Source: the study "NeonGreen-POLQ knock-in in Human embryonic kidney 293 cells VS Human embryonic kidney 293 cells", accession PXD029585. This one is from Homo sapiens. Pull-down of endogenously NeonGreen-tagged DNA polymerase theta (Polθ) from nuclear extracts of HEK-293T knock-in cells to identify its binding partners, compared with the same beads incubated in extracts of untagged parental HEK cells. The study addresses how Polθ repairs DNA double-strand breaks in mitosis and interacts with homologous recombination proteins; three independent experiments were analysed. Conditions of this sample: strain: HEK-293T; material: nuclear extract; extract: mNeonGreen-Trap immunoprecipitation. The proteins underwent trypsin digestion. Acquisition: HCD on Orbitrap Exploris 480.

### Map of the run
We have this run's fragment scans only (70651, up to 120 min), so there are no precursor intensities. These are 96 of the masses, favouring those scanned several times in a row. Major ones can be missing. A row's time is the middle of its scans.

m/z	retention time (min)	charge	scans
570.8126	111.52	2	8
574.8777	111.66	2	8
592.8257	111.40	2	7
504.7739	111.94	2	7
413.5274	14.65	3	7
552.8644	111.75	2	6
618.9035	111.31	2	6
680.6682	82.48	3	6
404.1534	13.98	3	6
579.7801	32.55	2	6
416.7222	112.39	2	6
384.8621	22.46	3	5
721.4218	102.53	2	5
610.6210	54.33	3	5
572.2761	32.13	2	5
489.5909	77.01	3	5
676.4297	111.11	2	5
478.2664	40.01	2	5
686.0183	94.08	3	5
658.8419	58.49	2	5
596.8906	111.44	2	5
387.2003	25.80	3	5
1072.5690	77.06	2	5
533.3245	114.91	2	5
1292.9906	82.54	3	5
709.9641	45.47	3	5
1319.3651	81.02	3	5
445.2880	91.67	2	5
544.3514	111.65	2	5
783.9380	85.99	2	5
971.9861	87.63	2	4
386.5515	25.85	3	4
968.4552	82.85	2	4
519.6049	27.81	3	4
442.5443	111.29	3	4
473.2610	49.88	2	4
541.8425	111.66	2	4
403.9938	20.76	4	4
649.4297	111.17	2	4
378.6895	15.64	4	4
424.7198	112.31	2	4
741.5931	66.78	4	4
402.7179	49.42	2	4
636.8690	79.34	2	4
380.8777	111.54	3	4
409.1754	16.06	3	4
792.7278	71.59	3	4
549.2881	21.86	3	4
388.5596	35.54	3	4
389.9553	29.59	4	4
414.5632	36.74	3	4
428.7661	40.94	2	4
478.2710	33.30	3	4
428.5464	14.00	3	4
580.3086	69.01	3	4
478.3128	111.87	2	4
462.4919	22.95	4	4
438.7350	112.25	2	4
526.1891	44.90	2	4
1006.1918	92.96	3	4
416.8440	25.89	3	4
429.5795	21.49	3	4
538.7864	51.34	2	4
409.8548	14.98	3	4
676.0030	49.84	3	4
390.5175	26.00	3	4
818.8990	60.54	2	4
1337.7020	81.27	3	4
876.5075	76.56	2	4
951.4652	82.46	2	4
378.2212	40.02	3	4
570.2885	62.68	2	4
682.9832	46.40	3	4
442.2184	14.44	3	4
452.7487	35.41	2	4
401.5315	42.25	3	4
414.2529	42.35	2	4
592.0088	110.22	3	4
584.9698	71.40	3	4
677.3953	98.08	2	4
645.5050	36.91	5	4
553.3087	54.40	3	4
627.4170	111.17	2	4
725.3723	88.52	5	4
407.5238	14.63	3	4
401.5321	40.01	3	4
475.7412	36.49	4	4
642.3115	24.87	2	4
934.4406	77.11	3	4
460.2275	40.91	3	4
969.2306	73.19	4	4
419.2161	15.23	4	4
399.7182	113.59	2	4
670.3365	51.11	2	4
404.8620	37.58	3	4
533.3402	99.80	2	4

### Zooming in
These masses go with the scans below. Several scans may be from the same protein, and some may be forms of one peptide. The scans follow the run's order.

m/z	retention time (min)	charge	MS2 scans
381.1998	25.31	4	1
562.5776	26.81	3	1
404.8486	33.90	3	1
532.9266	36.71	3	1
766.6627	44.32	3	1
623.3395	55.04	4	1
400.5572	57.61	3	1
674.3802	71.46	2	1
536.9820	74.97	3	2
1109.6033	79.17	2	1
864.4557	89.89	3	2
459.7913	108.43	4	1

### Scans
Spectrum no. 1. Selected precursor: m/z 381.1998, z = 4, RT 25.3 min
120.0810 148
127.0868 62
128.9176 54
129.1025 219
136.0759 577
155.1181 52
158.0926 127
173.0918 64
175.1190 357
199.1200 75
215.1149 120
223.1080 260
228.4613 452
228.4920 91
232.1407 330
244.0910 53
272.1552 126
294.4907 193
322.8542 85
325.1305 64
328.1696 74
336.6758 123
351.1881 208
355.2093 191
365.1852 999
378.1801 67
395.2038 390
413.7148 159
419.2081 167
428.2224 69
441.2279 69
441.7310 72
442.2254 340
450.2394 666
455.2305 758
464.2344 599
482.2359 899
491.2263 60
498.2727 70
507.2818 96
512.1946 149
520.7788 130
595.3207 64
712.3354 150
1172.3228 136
Matched peaks: 175.1190 y1 +R, 232.1407 y2 +G, 395.2038 y3 +Y, 482.2359 y4 +S, 595.3207 y5 +L, 272.1552 b4²⁺, 336.6758 b5²⁺ +E, 365.1852 b6²⁺ +G, 413.7148 b7²⁺ +P, 464.2344 b8²⁺ +T, 520.7788 b9²⁺ +L, 158.0926 y1-NH3, 215.1149 y2-NH3, 378.1801 y3-NH3, 199.1200 b3-NH3²⁺, 712.3354 b6-NH3, 455.2305 b8-H2O²⁺, 136.0759 imm. Y
Best candidate: RRTEEGPTLSYGR
Match confidence: very high
Also possible: none close
Protein: Matrin-3 (MATR3, P43243)

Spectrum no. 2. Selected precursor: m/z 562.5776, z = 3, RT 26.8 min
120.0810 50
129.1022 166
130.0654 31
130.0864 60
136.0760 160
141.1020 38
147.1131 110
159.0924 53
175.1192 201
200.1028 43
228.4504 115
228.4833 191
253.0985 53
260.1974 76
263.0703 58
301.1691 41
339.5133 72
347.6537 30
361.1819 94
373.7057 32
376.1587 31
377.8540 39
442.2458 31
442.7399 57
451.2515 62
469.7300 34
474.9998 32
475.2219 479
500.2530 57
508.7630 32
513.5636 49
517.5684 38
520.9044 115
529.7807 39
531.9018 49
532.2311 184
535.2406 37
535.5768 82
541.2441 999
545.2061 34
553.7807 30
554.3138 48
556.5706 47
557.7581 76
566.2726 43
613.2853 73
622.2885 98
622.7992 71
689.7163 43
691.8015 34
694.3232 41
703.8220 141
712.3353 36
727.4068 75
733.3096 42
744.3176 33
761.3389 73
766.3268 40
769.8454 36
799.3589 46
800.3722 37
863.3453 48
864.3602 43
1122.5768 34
Matched peaks: 175.1192 y1 +R, 361.1819 y3 +GE, 451.2515 y7²⁺, 508.7630 y8²⁺ +D, 566.2726 y9²⁺ +D, 712.3353 y11²⁺ +YE, 475.2219 y11³⁺, 769.8454 y12²⁺ +D, 513.5636 y12³⁺, 263.0703 b2 +M[Oxidation]D, 442.2458 y7-H2O²⁺, 442.7399 y7-NH3²⁺, 500.2530 y8-NH3²⁺, 557.7581 y9-NH3²⁺, 622.2885 y10-NH3²⁺, 703.8220 y11-NH3²⁺, 761.3389 y12-NH3²⁺, 541.2441 precursor-CH4SO³⁺, 556.5706 precursor-H2O³⁺, 136.0760 imm. Y
Best candidate: M[Oxidation]DYEDDRLRDGER
Match confidence: very high
Also possible: none close
Protein: Matrin-3 (MATR3, P43243)

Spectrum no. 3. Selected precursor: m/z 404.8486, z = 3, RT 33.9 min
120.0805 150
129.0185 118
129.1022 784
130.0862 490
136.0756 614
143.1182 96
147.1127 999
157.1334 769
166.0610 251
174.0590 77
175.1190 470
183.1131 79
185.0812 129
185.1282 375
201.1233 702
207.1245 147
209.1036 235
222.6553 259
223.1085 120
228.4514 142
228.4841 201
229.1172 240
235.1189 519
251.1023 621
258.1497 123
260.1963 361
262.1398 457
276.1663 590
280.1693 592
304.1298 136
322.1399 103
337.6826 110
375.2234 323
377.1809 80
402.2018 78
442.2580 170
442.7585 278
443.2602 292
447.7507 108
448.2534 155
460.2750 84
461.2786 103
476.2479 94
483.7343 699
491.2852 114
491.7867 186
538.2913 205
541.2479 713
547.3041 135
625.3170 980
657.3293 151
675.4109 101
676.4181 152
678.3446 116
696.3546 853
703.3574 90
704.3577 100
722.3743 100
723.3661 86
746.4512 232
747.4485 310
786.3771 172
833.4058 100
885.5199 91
Matched peaks: 175.1190 y1 +R, 222.6553 y3²⁺ +RL, 280.1693 y4²⁺ +D, 337.6826 y5²⁺ +D, 402.2018 y6²⁺ +E, 483.7343 y7²⁺ +Y, 541.2479 y8²⁺ +D, 657.3293 y5-NH3, 786.3771 y6-NH3, 136.0756 imm. Y
Best candidate: MDYEDDRLR
Match confidence: very high
Also possible: none close
Protein: Matrin-3 (MATR3, P43243)

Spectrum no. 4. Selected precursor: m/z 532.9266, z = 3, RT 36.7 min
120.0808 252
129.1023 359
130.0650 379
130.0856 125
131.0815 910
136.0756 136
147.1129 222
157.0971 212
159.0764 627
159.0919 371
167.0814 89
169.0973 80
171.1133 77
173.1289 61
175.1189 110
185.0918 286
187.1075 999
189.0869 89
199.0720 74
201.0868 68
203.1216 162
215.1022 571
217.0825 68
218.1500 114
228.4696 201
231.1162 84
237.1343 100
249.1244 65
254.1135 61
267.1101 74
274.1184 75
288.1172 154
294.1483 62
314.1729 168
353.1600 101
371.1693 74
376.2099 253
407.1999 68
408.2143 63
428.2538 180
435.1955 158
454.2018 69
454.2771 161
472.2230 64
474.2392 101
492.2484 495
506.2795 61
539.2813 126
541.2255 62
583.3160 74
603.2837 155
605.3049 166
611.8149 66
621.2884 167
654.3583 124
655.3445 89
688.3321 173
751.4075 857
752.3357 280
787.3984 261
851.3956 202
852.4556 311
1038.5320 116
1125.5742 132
Matched peaks: 147.1129 y1 +K, 218.1500 y2 +A, 454.2771 y4 +HV, 583.3160 y5 +E, 654.3583 y6 +A, 751.4075 y7 +P, 376.2099 y7²⁺, 852.4556 y8 +T, 1038.5320 y9 +W, 1125.5742 y10 +S, 611.8149 y11²⁺ +P, 159.0764 b2 +SA, 288.1172 b3 +E, 129.1023 y1-H2O, 130.0856 y1-NH3, 541.2255 b6-H2O, 131.0815 a2, 353.1600 int PSW-H2O, 371.1693 int PSW, 435.1955 int PAEH, 605.3049 int PAEHVA, 159.0919 imm. W
Best candidate: SAESPSWTPAEHVAK
Match confidence: very high
Also possible: none close
Protein: Origin recognition complex subunit 1 (ORC1, Q13415)
Probable second peptide in the scan: DVVMEPTM[Oxidation]K (2+, m/z 533.25): 215.1022 b2, 294.1483 y2, 314.1729 b3, 492.2484 y4, 621.2884 y5, 752.3357 y6, 851.3956 y7

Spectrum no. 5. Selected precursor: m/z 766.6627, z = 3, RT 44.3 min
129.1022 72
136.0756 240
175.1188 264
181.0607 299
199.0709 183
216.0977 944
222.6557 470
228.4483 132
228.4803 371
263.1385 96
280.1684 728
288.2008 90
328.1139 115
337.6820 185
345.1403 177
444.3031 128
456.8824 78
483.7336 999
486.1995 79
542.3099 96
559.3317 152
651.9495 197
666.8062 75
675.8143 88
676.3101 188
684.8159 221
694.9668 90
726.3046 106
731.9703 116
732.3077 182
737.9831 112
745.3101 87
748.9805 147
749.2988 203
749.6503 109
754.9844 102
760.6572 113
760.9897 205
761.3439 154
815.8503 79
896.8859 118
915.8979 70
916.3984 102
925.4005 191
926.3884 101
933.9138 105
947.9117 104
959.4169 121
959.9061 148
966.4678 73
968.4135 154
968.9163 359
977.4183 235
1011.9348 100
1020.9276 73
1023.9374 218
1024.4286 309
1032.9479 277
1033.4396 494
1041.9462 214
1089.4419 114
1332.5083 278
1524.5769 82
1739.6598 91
Compared with scan 3, this peptide measures about 1085.44 Da heavier. Shared peaks include that scan's y1, y3²⁺, y4²⁺, y5²⁺ and y7²⁺.
Matched peaks: 175.1188 y1 +R, 288.2008 y2 +L, 444.3031 y3 +R, 222.6557 y3²⁺, 559.3317 y4 +D, 280.1684 y4²⁺, 337.6820 y5²⁺ +D, 966.4678 y7 +YE, 483.7336 y7²⁺, 684.8159 y10²⁺ +RMD, 933.9138 y14²⁺, 977.4183 y15²⁺ +S, 651.9495 y15³⁺, 1041.9462 y16²⁺ +E, 694.9668 y16³⁺, 216.0977 b2 +SQ, 345.1403 b3 +E, 1332.5083 b11, 1739.6598 b14 +YED, 542.3099 y4-NH3, 675.8143 y10-H2O²⁺, 676.3101 y10-NH3²⁺, 896.8859 y13-NH3²⁺, 925.4005 y14-NH3²⁺, 968.4135 y15-H2O²⁺, 968.9163 y15-NH3²⁺, 1032.9479 y16-H2O²⁺, 1033.4396 y16-NH3²⁺, 199.0709 b2-NH3, 328.1139 b3-NH3, 760.6572 precursor-H2O³⁺, 760.9897 precursor-NH3³⁺, 136.0756 imm. Y
Best candidate: SQESGYYDRMDYEDDRLR
Match confidence: very high
Also possible: none close
Protein: Matrin-3 (MATR3, P43243)

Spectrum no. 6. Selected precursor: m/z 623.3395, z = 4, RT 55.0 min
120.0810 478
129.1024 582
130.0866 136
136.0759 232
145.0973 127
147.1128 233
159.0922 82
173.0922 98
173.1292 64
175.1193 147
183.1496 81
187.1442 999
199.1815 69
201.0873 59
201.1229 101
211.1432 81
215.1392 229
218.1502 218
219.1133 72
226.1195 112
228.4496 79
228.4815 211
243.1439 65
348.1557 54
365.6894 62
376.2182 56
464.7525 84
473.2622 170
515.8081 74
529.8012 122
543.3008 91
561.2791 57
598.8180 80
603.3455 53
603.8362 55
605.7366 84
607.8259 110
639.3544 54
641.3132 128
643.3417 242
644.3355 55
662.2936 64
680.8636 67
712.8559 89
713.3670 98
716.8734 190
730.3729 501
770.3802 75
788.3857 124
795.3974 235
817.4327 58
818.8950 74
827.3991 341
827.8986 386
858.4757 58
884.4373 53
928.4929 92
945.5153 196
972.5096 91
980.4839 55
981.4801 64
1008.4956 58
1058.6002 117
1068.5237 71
Matched peaks: 147.1128 y1 +K, 218.1502 y2 +A, 145.0973 y3²⁺ +A, 376.2182 y4 +S, 730.3729 y7 +PQE, 365.6894 y7²⁺, 858.4757 y8 +K, 972.5096 y9 +N, 543.3008 y10²⁺ +L, 607.8259 y11²⁺ +E, 643.3417 y12²⁺ +A, 716.8734 y13²⁺ +F, 945.5153 b8, 473.2622 b8²⁺, 1058.6002 b9 +L, 529.8012 b9²⁺, 129.1024 y1-H2O, 130.0866 y1-NH3, 201.1229 y2-NH3, 598.8180 y11-H2O²⁺, 928.4929 b8-NH3, 464.7525 b8-NH3²⁺, 348.1557 int FAE, 120.0810 imm. F
Best candidate: KFRPLSSELFAELNKPQESAAK
Match confidence: very high
Also possible: none close
Protein: Origin recognition complex subunit 1 (ORC1, Q13415)

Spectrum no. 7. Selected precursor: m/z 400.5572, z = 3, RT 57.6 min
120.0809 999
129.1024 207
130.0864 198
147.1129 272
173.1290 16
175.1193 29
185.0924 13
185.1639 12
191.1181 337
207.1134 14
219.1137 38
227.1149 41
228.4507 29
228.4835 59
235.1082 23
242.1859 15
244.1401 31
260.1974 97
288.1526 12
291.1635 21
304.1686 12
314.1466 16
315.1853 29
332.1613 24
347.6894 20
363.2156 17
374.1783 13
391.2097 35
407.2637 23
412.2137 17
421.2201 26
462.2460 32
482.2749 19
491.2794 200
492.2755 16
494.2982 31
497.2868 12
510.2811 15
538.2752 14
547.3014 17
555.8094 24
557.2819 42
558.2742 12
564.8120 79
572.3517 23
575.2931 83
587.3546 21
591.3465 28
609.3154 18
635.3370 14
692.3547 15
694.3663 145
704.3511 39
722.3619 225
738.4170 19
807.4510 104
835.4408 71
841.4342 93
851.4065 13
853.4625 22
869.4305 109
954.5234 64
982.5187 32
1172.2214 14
Matched peaks: 147.1129 y1 +K, 260.1974 y2 +L, 407.2637 y3 +F, 494.2982 y4 +S, 591.3465 y5 +P, 738.4170 y6 +F, 491.2794 y8²⁺ +SR, 564.8120 y9²⁺ +F, 219.1137 b2 +AF, 462.2460 b4 +SR, 609.3154 b5 +F, 129.1024 y1-H2O, 130.0864 y1-NH3, 242.1859 y2-H2O, 482.2749 y8-H2O²⁺, 555.8094 y9-H2O²⁺, 191.1181 a2, 185.0924 int PS, 207.1134 int FS-CO, 235.1082 int FS, 244.1401 int SR, 332.1613 int FPS, 391.2097 int FSR, 538.2752 int FSRF, 120.0809 imm. F
Best candidate: AFSRFPSFLK
Match confidence: very high
Also possible: none close
Protein: RNA-binding protein 42 (RBM42, Q9BTD8)

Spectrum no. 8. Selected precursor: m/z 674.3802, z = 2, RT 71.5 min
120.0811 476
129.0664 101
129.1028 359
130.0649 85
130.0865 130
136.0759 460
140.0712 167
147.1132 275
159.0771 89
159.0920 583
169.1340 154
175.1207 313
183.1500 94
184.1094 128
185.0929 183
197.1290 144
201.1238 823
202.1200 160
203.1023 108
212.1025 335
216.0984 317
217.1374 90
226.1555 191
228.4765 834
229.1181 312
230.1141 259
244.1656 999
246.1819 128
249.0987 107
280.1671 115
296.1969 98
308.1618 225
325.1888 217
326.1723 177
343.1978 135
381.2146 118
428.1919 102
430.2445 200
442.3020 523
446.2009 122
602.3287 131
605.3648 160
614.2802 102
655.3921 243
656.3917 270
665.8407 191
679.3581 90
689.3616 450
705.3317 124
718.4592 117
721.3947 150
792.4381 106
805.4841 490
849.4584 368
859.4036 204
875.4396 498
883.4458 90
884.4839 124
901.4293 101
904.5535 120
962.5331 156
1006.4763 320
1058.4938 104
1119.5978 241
Matched peaks: 147.1132 y1 +K, 246.1819 y2 +V, 442.3020 y4 +PV, 605.3648 y5 +Y, 718.4592 y6 +L, 805.4841 y7 +S, 904.5535 y8 +V, 229.1181 b2 +DI, 129.1028 y1-H2O, 130.0865 y1-NH3, 201.1238 a2, 296.1969 int PVV, 136.0759 imm. Y
Best candidate: DITNVSLYPVVK
Match confidence: very high
Also possible: none close
Protein: Shugoshin 1 (SGO1, Q5FBB7)

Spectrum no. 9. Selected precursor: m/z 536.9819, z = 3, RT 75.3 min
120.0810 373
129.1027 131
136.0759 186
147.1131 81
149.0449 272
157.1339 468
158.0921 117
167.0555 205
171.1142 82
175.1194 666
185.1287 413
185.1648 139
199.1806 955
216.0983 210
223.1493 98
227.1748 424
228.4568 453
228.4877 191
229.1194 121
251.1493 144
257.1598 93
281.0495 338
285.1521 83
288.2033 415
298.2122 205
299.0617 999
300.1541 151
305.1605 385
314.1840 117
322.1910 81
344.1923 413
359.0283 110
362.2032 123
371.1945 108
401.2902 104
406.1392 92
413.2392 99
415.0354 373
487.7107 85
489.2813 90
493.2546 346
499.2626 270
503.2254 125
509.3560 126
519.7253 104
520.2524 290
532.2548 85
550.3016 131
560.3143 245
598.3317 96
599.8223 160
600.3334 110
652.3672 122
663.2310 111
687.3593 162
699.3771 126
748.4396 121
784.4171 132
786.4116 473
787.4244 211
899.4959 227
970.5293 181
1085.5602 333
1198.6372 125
Matched peaks: 147.1131 y1 +K, 362.2032 y3 +SQ, 499.2626 y4 +H, 598.3317 y5 +V, 699.3771 y6 +T, 786.4116 y7 +S, 899.4959 y8 +L, 970.5293 y9 +A, 1085.5602 y10 +D, 1198.6372 y11 +L, 599.8223 y11²⁺, 227.1748 b2 +IL, 298.2122 b3 +A, 129.1027 y1-H2O, 257.1598 y2-H2O, 344.1923 y3-H2O, 199.1806 a2, 300.1541 int LDA, 413.2392 int ALLD
Best candidate: ILALLDALSTVHSQK
Match confidence: very high
Also possible: none close
Protein: Ribosome biogenesis protein BMS1 homolog (BMS1, Q14692)

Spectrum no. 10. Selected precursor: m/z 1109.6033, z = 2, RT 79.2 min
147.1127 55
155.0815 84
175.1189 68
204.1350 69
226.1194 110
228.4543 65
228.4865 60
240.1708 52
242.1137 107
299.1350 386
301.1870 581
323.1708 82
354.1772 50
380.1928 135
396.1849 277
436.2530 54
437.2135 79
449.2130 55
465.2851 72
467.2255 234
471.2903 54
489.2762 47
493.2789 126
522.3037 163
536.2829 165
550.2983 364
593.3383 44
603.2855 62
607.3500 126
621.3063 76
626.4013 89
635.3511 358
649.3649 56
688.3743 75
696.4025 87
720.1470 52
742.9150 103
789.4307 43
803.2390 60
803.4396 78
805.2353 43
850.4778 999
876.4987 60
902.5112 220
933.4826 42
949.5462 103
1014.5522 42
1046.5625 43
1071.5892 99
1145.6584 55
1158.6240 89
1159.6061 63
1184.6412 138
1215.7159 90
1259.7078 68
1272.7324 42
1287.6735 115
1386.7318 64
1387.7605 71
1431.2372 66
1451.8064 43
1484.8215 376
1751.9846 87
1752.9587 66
Matched peaks: 147.1127 y1 +K, 204.1350 y2 +G, 301.1870 y3 +P, 471.2903 y5 +GI, 696.4025 y8 +PGA, 850.4778 y10 +PG, 949.5462 y11 +V, 1145.6584 y13 +PV, 1259.7078 y15 +GG, 1387.7605 y17 +GA, 1484.8215 y18 +P, 742.9150 y18²⁺, 1751.9846 y21 +PGL, 876.4987 y21²⁺, 242.1137 b3 +[Acetyl]-AGA, 299.1350 b4 +G, 396.1849 b5 +P, 467.2255 b6 +A, 621.3063 b8 +PG, 593.3383 y14-NH3²⁺, 449.2130 b6-H2O, 603.2855 b8-H2O, 155.0815 int GP, 226.1194 int AGP, 323.1708 int GPAP, 380.1928 int PGPGA, 436.2530 int PAPGL, 437.2135 int PGAGGP, 493.2789 int PGLPGA
Best candidate: [Acetyl]-AGAGPAPGLPGAGGPVVPGPGAGIPGK
Match confidence: very high
Also possible: none close
Protein: RNA-binding protein 42 (RBM42, Q9BTD8)

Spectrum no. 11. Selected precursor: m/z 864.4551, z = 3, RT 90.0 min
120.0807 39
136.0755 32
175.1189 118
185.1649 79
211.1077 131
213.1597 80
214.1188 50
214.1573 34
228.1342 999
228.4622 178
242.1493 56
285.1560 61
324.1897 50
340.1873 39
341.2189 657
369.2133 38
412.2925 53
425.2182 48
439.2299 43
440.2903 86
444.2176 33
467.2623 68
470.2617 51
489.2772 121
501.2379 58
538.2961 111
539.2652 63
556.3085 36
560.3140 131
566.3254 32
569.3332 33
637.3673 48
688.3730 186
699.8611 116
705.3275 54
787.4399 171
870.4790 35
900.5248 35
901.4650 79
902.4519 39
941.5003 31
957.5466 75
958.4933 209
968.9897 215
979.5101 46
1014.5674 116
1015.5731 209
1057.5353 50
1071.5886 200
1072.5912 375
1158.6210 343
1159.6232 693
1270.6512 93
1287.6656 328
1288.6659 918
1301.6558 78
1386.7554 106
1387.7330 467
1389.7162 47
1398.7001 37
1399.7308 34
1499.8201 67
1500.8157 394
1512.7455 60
Matched peaks: 175.1189 y1 +R, 444.2176 y4 +PGD, 501.2379 y5 +G, 705.3275 y7 +GF, 901.4650 y9 +PV, 1057.5353 y11 +VG, 1301.6558 y13 +PF, 1398.7001 y14 +P, 699.8611 y14²⁺, 1512.7455 y16 +GG, 968.9897 y20²⁺, 214.1188 b3 +AAA, 285.1560 b4 +A, 556.3085 b7 +ATV, 1387.7330 b16, 439.2299 b6-H2O, 538.2961 b7-H2O, 637.3673 b8-H2O, 120.0807 imm. F
Best candidate: AAAAATVVPPMVGGPPFVGPVGFGPGDR
Match confidence: very high
Also possible: none close
Protein: RNA-binding protein 42 (RBM42, Q9BTD8)

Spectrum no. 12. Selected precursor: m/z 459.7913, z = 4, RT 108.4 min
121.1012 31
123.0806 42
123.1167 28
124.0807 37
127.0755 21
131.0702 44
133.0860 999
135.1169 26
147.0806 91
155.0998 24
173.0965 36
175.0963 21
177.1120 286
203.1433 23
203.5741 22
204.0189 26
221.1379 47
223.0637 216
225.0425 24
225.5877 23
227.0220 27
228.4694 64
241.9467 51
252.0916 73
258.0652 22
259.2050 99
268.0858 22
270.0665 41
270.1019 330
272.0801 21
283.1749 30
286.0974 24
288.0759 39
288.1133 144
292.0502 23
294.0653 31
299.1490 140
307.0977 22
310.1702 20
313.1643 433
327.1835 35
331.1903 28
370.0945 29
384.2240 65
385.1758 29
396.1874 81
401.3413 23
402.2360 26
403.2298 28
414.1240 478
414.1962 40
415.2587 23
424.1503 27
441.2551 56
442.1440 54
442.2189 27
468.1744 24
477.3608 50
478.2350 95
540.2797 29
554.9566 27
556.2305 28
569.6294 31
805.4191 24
Matched peaks: no assignments
Best candidate: none found

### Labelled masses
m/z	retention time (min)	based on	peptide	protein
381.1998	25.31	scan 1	RRTEEGPTLSYGR	MATR3
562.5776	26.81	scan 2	M[Oxidation]DYEDDRLRDGER	MATR3
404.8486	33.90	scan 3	MDYEDDRLR	MATR3
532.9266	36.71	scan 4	SAESPSWTPAEHVAK	ORC1
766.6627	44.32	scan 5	SQESGYYDRMDYEDDRLR	MATR3
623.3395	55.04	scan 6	KFRPLSSELFAELNKPQESAAK	ORC1
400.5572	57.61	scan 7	AFSRFPSFLK	RBM42
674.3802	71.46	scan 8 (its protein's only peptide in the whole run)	DITNVSLYPVVK	SGO1 (rests on one peptide)
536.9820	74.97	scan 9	ILALLDALSTVHSQK	BMS1
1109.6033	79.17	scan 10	[Acetyl]-AGAGPAPGLPGAGGPVVPGPGAGIPGK	RBM42
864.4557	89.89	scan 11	AAAAATVVPPMVGGPPFVGPVGFGPGDR	RBM42
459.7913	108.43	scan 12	unknown	-

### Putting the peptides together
- Scans 1, 2, 3 and 5: 4 peptides of Matrin-3 (MATR3, P43243). These scans cover residues 148-160 and 208-229 of its 847 residues.
- Scans 4 and 6: 2 peptides of Origin recognition complex subunit 1 (ORC1, Q13415). These scans cover residues 164-185 and 196-210 of its 861 residues.
- Scans 7, 10 and 11: 3 peptides of RNA-binding protein 42 (RBM42, Q9BTD8). These scans cover residues 2-28, 103-130 and 400-409 of its 480 residues.